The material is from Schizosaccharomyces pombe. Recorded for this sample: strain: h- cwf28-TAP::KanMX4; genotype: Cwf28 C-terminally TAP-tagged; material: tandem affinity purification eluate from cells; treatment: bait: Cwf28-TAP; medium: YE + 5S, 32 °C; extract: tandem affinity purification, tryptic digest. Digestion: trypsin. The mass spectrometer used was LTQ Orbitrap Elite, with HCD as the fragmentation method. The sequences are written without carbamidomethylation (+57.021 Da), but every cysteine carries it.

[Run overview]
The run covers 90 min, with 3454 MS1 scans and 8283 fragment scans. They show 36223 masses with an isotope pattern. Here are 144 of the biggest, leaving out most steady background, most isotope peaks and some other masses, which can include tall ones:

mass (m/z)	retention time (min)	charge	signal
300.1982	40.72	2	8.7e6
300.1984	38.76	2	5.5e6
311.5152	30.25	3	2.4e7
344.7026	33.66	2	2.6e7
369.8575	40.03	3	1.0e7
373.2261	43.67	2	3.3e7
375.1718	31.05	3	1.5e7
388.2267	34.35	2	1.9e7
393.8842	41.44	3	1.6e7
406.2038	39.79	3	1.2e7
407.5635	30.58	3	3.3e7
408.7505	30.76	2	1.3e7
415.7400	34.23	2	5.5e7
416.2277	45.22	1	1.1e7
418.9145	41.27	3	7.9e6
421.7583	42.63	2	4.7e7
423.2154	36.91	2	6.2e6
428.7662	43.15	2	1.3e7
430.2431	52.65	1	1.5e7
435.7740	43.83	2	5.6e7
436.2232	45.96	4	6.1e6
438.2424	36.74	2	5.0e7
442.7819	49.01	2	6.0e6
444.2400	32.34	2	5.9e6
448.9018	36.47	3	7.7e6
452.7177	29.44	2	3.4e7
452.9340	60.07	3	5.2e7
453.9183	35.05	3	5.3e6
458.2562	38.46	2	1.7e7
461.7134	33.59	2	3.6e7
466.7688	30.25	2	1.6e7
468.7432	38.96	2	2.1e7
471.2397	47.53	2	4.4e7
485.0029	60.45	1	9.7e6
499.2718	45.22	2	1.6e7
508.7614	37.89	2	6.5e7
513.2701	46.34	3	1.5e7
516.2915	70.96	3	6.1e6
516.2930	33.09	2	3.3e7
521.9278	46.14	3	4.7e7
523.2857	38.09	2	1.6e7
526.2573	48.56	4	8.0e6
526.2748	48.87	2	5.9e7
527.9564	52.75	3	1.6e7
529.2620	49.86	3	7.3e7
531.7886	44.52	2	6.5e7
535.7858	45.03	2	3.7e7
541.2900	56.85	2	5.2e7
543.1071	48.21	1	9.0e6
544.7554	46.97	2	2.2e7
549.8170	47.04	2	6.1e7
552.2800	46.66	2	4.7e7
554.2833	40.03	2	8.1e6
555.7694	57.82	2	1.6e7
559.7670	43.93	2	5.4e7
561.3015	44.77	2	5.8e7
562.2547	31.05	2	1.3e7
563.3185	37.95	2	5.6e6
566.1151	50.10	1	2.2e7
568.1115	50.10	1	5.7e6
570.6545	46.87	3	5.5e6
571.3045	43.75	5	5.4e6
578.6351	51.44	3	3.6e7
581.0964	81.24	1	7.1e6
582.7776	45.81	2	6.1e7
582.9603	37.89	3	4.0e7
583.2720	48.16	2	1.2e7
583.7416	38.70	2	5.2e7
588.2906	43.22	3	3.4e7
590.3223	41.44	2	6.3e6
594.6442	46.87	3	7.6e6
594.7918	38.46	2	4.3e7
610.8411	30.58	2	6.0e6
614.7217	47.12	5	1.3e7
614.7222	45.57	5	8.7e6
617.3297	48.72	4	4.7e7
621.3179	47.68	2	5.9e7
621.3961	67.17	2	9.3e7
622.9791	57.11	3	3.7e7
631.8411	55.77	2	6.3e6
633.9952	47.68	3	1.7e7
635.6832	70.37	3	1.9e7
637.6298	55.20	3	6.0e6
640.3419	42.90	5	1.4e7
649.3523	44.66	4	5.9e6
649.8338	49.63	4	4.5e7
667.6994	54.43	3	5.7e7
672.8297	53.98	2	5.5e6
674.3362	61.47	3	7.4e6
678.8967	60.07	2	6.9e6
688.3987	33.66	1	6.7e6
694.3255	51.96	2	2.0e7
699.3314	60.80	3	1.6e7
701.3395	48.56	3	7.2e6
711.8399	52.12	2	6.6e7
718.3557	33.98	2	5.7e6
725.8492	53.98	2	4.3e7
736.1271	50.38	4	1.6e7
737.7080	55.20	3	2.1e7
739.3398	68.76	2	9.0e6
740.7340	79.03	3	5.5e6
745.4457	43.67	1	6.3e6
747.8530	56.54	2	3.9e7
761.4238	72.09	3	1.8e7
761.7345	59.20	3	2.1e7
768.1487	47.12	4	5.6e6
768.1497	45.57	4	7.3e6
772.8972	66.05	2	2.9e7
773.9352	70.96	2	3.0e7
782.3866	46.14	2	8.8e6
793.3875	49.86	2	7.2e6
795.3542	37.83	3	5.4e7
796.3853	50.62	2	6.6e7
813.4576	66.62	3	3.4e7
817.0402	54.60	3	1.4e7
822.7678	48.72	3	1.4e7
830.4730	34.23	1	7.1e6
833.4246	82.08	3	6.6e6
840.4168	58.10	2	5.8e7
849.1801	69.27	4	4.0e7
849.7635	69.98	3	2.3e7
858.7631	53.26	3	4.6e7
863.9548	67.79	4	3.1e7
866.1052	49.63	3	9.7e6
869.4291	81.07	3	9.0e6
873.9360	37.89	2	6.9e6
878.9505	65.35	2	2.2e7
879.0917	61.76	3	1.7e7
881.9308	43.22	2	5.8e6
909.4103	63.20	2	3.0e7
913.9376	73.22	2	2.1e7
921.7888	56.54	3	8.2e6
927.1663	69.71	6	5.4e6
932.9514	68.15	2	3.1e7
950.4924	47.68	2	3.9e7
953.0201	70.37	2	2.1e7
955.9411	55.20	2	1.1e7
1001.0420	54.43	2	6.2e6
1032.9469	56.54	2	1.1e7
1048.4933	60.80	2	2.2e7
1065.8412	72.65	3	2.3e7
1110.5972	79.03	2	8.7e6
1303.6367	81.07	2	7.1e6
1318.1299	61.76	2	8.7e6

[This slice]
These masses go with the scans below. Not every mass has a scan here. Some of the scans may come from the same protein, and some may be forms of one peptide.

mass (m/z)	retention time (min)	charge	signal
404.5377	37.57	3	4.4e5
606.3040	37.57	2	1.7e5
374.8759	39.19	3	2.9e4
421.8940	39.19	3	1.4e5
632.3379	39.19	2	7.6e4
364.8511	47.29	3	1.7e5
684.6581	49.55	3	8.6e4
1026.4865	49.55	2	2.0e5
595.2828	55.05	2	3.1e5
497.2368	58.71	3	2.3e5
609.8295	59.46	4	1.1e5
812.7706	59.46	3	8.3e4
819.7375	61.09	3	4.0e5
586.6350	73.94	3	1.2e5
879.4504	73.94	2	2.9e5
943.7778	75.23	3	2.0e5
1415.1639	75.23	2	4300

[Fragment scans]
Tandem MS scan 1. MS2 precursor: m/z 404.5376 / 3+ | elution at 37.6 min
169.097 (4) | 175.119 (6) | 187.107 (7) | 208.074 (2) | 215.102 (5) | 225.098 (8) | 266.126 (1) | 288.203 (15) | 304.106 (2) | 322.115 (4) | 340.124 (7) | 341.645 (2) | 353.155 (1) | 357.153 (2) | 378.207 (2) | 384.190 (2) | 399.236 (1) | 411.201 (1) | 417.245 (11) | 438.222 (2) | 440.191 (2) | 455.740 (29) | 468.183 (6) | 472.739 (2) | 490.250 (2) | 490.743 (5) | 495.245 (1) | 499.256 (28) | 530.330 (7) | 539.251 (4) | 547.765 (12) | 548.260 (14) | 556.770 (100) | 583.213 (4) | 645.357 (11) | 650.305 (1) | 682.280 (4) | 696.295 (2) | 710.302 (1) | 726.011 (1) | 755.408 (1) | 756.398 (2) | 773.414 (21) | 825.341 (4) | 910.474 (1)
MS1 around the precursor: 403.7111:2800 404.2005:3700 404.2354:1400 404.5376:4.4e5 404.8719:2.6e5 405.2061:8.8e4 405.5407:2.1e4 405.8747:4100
Potential peptides:
1. VDSHQDLELR 0.99
Matched peaks:
y9++	556.770
y7++	455.740
y8++	499.256
y6	773.414
y2	288.203
y9-NH3++	548.260
y9-H2O++	547.765
y5	645.357
y3	417.245
SH internal	225.098
a2	187.107
DSH internal	340.124
y4	530.330
y1	175.119
DSHQ internal	468.183
b2	215.102
y8-NH3++	490.743
DSH-H2O internal	322.115
b6	682.280
y6-H2O++	378.207
y8-H2O++	490.250
b6++	341.645
y7	910.474
y3-H2O	399.236
HQ internal	266.126
y6-H2O	755.408
SHQ internal	353.155

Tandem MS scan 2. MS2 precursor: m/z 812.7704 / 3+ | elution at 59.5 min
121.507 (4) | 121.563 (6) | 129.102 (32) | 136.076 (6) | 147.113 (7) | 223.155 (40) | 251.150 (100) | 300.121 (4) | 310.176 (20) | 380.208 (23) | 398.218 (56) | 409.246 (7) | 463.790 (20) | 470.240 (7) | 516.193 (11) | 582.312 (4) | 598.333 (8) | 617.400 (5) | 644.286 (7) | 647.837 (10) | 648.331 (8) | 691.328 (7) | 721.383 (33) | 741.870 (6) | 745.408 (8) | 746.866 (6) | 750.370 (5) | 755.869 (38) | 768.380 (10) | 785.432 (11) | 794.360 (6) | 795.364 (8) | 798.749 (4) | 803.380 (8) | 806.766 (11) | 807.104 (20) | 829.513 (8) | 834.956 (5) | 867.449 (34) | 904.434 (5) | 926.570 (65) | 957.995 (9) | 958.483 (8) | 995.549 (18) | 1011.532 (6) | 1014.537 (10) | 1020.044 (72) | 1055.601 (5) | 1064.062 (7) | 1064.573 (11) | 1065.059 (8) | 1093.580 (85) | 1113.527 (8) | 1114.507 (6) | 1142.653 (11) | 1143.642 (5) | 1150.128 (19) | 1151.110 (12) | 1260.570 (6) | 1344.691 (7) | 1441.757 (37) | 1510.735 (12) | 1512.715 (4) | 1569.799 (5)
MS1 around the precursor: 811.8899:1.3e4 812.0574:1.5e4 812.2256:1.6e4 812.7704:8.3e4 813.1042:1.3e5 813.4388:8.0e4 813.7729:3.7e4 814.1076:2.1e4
Potential peptides:
1. HLFPSWVKPSDSEPPPLLVYK 0.99
Matched peaks:
b2	251.150
y19++	1093.580
y18++	1020.044
y8	926.570
b3	398.218
a2	223.155
b13++	755.869
y13	1441.757
b7	867.449
y13++	721.383
y1-H2O	129.102
b3-H2O	380.208
precursor-NH3+++	807.104
y8++	463.790
y2	310.176
y20++	1150.128
b8	995.549
b13	1510.735
PSDSE internal	516.193
precursor-H2O+++	806.766
y14++	785.432
y10	1142.653
b11++	647.837
b18++	1014.537
b6	768.380
b17++	957.995
PSWVK internal	598.333
y7	829.513
y1	147.113
PSWV internal	470.240
y12	1344.691
y3	409.246
b19++	1064.062
b13-H2O++	746.866
imm Y	136.076
y18-NH3++	1011.532
y15++	834.956
b6-H2O	750.370
PPPLLV internal	617.400
y9	1055.601
PSD internal	300.121
b5	582.312

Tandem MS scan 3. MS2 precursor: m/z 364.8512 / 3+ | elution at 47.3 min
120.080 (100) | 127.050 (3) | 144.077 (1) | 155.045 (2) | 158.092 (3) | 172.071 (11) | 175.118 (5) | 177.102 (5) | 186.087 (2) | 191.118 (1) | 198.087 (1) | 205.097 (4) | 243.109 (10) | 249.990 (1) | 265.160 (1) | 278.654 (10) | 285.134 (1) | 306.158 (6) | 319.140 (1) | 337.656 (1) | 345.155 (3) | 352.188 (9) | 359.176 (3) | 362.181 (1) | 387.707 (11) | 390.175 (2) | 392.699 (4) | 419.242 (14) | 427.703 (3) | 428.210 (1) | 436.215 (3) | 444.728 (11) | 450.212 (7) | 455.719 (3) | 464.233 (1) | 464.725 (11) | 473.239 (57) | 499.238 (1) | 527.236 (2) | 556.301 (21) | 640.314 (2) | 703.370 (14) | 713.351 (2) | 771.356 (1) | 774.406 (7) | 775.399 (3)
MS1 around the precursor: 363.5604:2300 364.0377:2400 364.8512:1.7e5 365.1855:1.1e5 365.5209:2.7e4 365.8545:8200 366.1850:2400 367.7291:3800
Potential peptides:
1. FGNAFHLMR 0.99
Matched peaks:
imm F	120.080
y8++	473.239
y4	556.301
y3	419.242
y5	703.370
y6++	387.707
y8-NH3++	464.725
y7++	444.728
GN internal	172.071
y4++	278.654
GNA internal	243.109
y5++	352.188
y6	774.406
y2	306.158
a2	177.102
y1	175.118
b2	205.097
y7-NH3++	436.215
y1-NH3	158.092
precursor-NH3+++	359.176
NA internal	186.087
b4	390.175
b3	319.140
FH internal	285.134
a4	362.181
GN-CO internal	144.077
b6++	337.656

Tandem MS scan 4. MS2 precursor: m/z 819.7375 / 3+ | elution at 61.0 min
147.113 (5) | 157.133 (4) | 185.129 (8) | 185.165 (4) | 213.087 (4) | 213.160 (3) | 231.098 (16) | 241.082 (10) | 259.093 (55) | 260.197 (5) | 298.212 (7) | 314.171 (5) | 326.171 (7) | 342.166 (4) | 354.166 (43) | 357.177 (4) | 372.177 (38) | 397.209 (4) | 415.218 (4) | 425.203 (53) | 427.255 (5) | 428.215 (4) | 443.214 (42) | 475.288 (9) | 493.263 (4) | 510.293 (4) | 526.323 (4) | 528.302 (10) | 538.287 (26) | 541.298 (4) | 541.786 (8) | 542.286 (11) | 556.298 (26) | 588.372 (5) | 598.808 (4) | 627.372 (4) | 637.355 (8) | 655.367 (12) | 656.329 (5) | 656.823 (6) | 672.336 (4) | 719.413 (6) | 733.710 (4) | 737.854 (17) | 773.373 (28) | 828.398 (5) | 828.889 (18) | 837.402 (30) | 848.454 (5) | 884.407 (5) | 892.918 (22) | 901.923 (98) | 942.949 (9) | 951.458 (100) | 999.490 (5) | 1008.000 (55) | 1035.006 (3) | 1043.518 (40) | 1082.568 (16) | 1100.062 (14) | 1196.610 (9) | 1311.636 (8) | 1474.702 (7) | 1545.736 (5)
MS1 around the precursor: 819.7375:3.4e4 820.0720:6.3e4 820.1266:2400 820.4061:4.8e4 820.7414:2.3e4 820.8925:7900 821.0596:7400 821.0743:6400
Potential peptides:
1. EELALVEQAYDNPHEMLSQIK 0.99
Matched peaks:
y16++	951.458
y15++	901.923
b2	259.093
y17++	1008.000
b4-H2O	425.203
b3-H2O	354.166
b4	443.214
y18++	1043.518
b3	372.177
y14++	837.402
y13++	773.373
b5	556.298
b5-H2O	538.287
y15-H2O++	892.918
y14-NH3++	828.889
y12++	737.854
a2	231.098
y9	1082.568
y19++	1100.062
b6	655.367
a5	528.302
b2-H2O	241.082
y4	475.288
y16-NH3++	942.949
y10	1196.610
LA internal	185.129
b6-H2O	637.355
y9++	541.786
y11	1311.636
LAL internal	298.212
y12	1474.702
y6	719.413
y1	147.113
y2	260.197
ELA internal	314.171
y7	848.454
y17-NH3++	999.490
y11++	656.329
y14-H2O++	828.398
y13	1545.736
y5	588.372
ELAL internal	427.255
y10++	598.808
a6	627.372
VEQA internal	428.215
a4	415.218
LA-CO internal	157.133
LV-CO internal	185.165
VEQ internal	357.177
y19+++	733.710
y8++	493.263
LV internal	213.160
y18-NH3++	1035.006

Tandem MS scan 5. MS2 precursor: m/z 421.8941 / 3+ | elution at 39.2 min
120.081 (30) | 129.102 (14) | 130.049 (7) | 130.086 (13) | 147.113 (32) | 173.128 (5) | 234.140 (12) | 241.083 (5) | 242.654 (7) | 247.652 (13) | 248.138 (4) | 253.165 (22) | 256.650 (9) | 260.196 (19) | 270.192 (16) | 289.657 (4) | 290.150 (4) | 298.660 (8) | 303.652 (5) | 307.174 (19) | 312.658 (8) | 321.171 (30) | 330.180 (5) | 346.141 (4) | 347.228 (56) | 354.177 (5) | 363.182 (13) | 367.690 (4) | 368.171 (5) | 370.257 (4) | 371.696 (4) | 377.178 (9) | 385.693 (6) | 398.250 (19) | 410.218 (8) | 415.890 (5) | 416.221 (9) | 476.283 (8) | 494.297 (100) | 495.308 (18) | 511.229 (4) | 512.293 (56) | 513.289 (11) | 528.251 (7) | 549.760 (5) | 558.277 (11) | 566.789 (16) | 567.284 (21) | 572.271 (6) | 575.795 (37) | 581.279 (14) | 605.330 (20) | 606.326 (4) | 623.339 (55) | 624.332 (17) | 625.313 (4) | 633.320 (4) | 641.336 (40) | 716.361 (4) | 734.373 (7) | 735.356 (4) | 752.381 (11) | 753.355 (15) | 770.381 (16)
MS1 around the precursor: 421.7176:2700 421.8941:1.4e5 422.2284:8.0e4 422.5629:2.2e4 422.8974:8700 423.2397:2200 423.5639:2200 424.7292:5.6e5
Potential peptides:
1. IRQNEEFSLK 0.99
Matched peaks:
y4	494.297
y3	347.228
b4	512.293
y5	623.339
b5	641.336
y9++	575.795
y1	147.113
b5++	321.171
imm F	120.081
b2-NH3	253.165
y9-NH3++	567.284
y5-H2O	605.330
y2	260.196
b3	398.250
y9-H2O++	566.789
b6	770.381
b2	270.192
b6-NH3	753.355
y1-H2O	129.102
y1-NH3	130.086
y4++	247.652
y6	752.381
b6-NH3++	377.178
b4++	256.650
precursor-NH3+++	416.221
b5-NH3++	312.658
y4-H2O	476.283
RQNE internal	528.251
y6-H2O	734.373
b6++	385.693
precursor-H2O+++	415.890
y6-H2O++	367.690
y6-NH3	735.356
a3	370.257
b4-NH3++	248.138

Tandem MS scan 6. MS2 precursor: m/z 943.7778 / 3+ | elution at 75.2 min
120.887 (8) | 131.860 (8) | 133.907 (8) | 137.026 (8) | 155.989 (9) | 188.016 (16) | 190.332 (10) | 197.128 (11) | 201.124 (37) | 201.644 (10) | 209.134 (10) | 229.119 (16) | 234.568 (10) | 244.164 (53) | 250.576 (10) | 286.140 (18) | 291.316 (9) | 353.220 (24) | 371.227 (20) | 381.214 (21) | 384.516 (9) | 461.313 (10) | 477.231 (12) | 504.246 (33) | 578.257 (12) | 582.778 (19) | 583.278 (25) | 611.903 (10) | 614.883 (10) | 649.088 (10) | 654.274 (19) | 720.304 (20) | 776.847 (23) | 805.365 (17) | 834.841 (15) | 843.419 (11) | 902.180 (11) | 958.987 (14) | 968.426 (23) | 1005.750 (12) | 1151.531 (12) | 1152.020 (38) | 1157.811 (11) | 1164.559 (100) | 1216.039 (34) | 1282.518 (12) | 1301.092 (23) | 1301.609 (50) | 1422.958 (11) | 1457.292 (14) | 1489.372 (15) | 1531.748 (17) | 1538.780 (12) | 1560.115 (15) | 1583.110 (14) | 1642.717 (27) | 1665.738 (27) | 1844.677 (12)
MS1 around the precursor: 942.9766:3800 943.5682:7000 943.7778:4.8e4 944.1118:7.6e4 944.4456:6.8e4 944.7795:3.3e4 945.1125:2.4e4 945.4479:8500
Potential peptides:
1. EVGIEFMDMYSHLIPVYSVDPMEK 0.90
Matched peaks:
y10	1164.559
a2	201.124
y20++	1216.039
y4	504.246
b14	1665.738
y10++ 13C	583.278
y22++	1301.092
b13++	776.847
y8	968.426
b4-H2O	381.214
b12++	720.304
y10++	582.778
b3	286.140
y7	805.365
b2	229.119
y19++	1151.531

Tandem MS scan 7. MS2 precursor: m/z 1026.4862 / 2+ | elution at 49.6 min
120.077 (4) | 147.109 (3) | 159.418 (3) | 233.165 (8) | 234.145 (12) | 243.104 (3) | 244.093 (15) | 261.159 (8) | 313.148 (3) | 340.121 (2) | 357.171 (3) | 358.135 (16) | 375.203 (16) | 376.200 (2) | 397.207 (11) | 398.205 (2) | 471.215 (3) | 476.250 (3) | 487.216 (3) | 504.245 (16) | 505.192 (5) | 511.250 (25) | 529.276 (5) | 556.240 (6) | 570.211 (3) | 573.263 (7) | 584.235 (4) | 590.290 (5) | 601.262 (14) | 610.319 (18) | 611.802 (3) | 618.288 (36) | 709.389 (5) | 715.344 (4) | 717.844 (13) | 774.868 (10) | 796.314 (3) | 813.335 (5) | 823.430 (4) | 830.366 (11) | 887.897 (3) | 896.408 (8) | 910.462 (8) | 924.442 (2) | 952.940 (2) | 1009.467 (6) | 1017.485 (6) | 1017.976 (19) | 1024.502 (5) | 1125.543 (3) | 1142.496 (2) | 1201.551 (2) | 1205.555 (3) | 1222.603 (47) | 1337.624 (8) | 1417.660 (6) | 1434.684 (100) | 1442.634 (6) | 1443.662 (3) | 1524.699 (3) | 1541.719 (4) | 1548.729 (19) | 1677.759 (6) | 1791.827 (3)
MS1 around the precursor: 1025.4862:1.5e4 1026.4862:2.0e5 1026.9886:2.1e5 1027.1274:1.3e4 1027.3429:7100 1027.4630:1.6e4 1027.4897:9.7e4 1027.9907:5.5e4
Potential peptides:
1. FLNENPDPTNSNVVNYSK 0.99
Matched peaks:
y13	1434.684
y11	1222.603
b5	618.288
y4	511.250
y14	1548.729
precursor-NH3++	1017.976
y5	610.319
NEN internal	358.135
b3	375.203
b4	504.245
NE internal	244.093
b5-NH3	601.262
y13++	717.844
y2	234.145
b7	830.366
y3	397.207
y14++	774.868
y16++	896.408
y8	910.462
y12	1337.624
a2	233.165
b2	261.159
precursor-H2O++	1017.485
y13-NH3	1417.660
y15	1677.759
a5	590.290
y9	1024.502
y6	709.389
b7-NH3	813.335
y7	823.430
b14	1541.719
b6	715.344
y10	1125.543
y16	1791.827
a4	476.250
b4-NH3	487.216
y16-NH3++	887.897
y11++	611.802
b14-NH3	1524.699
PTN internal	313.148

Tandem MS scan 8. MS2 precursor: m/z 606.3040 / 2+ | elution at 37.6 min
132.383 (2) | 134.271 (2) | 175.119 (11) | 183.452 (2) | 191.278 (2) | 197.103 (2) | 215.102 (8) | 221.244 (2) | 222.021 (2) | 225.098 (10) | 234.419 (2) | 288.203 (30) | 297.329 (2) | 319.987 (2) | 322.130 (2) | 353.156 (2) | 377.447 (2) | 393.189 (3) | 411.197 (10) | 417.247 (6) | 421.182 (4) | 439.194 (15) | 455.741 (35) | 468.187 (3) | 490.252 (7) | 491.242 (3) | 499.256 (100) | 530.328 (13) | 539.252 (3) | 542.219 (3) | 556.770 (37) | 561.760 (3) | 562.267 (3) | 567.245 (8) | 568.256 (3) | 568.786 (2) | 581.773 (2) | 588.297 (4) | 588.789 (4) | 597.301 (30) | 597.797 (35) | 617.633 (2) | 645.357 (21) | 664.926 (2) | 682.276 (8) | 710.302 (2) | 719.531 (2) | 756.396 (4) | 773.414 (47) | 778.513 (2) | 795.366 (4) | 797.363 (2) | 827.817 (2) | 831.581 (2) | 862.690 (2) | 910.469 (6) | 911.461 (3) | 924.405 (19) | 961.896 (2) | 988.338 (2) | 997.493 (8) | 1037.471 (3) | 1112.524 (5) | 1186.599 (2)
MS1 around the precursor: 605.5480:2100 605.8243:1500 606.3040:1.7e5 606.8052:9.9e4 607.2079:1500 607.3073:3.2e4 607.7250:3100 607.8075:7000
Same neutral mass as scan 1, at another charge and at about the same time. Recurring here: that scan's y3, y4, y5, y6, y7, y7++, y8++ and y9++.
Potential peptides:
1. VDSHQDLELR 0.99
Matched peaks:
y8++	499.256
y6	773.414
y9++	556.770
y7++	455.741
precursor-NH3++	597.797
y2	288.203
precursor-H2O++	597.301
y5	645.357
b8	924.405
b4	439.194
y4	530.328
y1	175.119
a4	411.197
SH internal	225.098
b6	682.276
b5	567.245
y8	997.493
b2	215.102
y8-H2O++	490.252
y3	417.247
y7	910.469
y9	1112.524
b7	795.366
y6-NH3	756.396
b4-H2O	421.182
DSHQ internal	468.187
SHQ internal	353.156
SH-CO internal	197.103

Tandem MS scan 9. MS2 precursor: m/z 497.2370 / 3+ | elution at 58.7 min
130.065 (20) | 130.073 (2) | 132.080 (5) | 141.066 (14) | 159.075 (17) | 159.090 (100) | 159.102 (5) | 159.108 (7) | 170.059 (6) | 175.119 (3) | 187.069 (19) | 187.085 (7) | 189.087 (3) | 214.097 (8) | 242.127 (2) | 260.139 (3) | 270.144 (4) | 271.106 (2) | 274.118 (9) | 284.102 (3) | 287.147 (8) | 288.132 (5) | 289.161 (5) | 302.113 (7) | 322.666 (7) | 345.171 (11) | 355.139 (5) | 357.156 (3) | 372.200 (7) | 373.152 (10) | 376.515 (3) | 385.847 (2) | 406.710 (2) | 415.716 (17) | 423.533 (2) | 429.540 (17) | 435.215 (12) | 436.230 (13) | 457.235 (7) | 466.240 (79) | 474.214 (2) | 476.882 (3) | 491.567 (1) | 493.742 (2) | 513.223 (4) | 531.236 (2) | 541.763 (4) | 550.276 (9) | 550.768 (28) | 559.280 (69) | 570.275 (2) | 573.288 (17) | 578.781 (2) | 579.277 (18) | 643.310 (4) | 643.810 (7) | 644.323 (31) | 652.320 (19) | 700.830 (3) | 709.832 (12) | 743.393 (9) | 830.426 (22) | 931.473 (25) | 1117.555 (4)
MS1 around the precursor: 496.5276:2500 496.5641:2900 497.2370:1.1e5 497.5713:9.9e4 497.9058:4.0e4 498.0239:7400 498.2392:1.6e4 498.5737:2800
Potential peptides:
1. ADWWTSVAHFNR 0.99
Matched peaks:
imm W	159.090
y8++	466.240
y9++	559.280
y5	644.323
y9-NH3++	550.768
y8	931.473
y7	830.426
y10++	652.320
b2	187.069
y4	573.288
a2	159.075
y7++	415.716
y3	436.230
y11++	709.832
y10+++	435.215
b3	373.152
DW-CO internal	274.118
y6	743.393
y9-H2O++	550.276
y4++	287.147
DW internal	302.113
y6++	372.200
y5++	322.666
y10-NH3++	643.810
y8-H2O++	457.235
WT internal	288.132
b3-H2O	355.139
y2	289.161
y10-H2O++	643.310
y9	1117.555
TS internal	189.087
WT-CO internal	260.139
y1	175.119
y11-H2O++	700.830
y7-H2O++	406.710
WWT internal	474.214

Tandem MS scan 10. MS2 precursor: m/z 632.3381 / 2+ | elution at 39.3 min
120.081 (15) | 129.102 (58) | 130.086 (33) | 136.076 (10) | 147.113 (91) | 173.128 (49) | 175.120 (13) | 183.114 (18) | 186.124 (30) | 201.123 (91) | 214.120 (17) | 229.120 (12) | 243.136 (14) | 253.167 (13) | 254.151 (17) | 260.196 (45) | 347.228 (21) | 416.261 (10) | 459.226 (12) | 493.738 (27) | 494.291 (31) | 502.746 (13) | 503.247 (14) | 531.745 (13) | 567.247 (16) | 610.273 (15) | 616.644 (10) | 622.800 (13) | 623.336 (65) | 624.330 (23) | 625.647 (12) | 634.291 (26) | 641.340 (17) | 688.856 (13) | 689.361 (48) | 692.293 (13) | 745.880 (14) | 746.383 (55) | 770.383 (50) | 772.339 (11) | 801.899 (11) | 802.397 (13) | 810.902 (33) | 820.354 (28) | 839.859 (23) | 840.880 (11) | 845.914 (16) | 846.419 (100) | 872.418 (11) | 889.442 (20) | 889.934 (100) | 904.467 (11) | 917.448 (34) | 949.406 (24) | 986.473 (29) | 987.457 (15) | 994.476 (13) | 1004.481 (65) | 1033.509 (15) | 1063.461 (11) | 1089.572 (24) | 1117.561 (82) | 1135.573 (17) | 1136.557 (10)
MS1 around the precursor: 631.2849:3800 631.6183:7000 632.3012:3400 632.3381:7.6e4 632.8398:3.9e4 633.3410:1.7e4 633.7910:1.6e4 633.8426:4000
Same neutral mass as scan 5, in a different charge state and at about the same time. Shared peaks include that scan's b5, b6, y1, y2, y3, y4 and y5.
Potential peptides:
1. IRQNEEFSLK 0.99
Matched peaks:
y1	147.113
b9	1117.561
y5	623.336
b8	1004.481
y1-H2O	129.102
b6	770.383
y2	260.196
b7	917.448
y1-NH3	130.086
y4	494.291
b8-H2O	986.473
b8-H2O++	493.738
a9	1089.572
y3	347.228
b5	641.340
b8-NH3	987.457
imm F	120.081
b8++ 13C	503.247
b8++	502.746
b2-NH3	253.167
y8	994.476
b7++	459.226

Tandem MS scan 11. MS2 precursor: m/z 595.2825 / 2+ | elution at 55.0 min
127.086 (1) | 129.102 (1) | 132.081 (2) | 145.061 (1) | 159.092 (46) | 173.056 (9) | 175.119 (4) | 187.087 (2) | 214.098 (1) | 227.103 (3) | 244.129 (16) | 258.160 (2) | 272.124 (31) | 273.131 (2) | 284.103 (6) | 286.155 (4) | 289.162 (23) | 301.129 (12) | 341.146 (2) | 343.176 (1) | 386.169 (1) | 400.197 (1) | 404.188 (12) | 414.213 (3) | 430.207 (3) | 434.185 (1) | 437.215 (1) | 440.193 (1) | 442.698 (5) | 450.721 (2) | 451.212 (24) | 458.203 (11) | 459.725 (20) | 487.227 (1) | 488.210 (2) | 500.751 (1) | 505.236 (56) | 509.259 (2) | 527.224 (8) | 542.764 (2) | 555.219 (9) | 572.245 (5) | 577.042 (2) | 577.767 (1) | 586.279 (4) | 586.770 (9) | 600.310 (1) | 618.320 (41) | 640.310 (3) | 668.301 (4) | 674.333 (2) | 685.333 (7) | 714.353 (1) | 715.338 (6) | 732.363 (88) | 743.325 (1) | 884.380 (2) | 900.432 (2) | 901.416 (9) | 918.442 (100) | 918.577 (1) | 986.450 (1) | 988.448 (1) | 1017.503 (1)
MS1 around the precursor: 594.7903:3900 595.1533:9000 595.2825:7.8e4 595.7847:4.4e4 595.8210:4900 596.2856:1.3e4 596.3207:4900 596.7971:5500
Potential peptides:
1. DGVWNLTDNR 0.99
Matched peaks:
y7	918.442
y6	732.363
y4	505.236
imm W	159.092
y5	618.320
b3	272.124
y7-NH3++	451.212
y2	289.162
y7++	459.725
a3	244.129
WN internal	301.129
y3	404.188
b4	458.203
precursor-NH3++	586.770
b2	173.056
b5-NH3	555.219
b6	685.333
y6-NH3	715.338
b5	572.245
b6-NH3	668.301
precursor-H2O++	586.279
y1	175.119
VW internal	286.155
a4	430.207
WNL internal	414.213
y7-H2O++	450.721
y4-NH3	488.210
y7-H2O	900.432
VW-CO internal	258.160
y8++	509.259
b8-NH3	884.380
y4-H2O	487.227
VWN internal	400.197
a2	145.061
GVW internal	343.176
y6-H2O	714.353
b4-H2O	440.193
y5-H2O	600.310
y8-NH3++	500.751
y8	1017.503

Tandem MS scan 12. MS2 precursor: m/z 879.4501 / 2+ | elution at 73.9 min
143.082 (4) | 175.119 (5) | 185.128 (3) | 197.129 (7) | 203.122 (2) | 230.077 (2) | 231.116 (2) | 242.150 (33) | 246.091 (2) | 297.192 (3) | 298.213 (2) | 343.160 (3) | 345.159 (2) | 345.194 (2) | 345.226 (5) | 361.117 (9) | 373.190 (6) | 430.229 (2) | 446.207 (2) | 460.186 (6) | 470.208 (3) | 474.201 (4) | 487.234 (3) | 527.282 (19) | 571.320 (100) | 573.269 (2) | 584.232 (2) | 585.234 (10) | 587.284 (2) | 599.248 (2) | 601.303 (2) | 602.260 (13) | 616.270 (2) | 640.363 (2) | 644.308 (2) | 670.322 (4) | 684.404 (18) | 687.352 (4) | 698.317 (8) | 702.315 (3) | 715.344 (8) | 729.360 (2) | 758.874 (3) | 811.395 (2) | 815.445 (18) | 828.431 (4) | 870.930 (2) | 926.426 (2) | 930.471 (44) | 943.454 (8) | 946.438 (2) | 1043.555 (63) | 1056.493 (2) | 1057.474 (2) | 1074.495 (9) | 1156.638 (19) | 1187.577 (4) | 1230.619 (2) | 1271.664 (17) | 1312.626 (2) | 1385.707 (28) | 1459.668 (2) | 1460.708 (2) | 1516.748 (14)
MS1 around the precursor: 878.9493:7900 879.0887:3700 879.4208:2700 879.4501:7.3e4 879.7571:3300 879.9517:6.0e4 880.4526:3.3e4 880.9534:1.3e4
Potential peptides:
1. AAVMNDILDMIPEGIR 0.99
Matched peaks:
y5	571.320
y9	1043.555
y8	930.471
b3	242.150
y12	1385.707
y10	1156.638
y7	815.445
y6	684.404
y11	1271.664
y13	1516.748
b6	602.260
b6-NH3	585.234
MND internal	361.117
b10	1074.495
b9	943.454
b7	715.344
b7-NH3	698.317
VMND internal	460.186
b4	373.190
y3	345.226
y1	175.119
MNDI internal	474.201
b2	143.082
b8	828.431
a7	687.352
b11	1187.577
b5	487.234
y13++	758.874
b5-NH3	470.208
NDI internal	343.160
b8-NH3	811.395
b10-NH3	1057.474
a4	345.194
b10-H2O	1056.493
b9-NH3	926.426
MN internal	246.091
VM internal	231.116
precursor-NH3++	870.930
ND internal	230.077
VM-CO internal	203.122
VMN internal	345.159

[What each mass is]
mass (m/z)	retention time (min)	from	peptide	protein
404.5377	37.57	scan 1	VDSHQDLELR	spp42
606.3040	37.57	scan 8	VDSHQDLELR	spp42
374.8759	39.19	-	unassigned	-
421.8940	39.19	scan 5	IRQNEEFSLK	spp42
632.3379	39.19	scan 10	IRQNEEFSLK	spp42
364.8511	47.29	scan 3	FGNAFHLMR	spp42
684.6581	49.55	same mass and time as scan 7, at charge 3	FLNENPDPTNSNVVNYSK	spp42
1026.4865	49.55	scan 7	FLNENPDPTNSNVVNYSK	spp42
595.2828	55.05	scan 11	DGVWNLTDNR	spp42
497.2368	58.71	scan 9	ADWWTSVAHFNR	spp42
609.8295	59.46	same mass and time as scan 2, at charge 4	HLFPSWVKPSDSEPPPLLVYK	spp42
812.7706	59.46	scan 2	HLFPSWVKPSDSEPPPLLVYK	spp42
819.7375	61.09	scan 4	EELALVEQAYDNPHEMLSQIK	spp42
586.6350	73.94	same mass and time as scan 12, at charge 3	AAVMNDILDMIPEGIR	spp42
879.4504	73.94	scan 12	AAVMNDILDMIPEGIR	spp42
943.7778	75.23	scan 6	EVGIEFMDMYSHLIPVYSVDPMEK	spp42
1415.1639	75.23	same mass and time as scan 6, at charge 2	EVGIEFMDMYSHLIPVYSVDPMEK	spp42

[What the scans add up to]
- Scans 1, 2, 3, 4, 5, 6, 7, 8, 9, 10, 11 and 12: 10 peptides of Pre-mRNA-splicing factor spp42 (spp42, O14187). These scans cover residues 563-571, 700-725, 770-781, 885-905, 916-939, 957-977, 1136-1153 and 1225-1244 of its 2363 residues.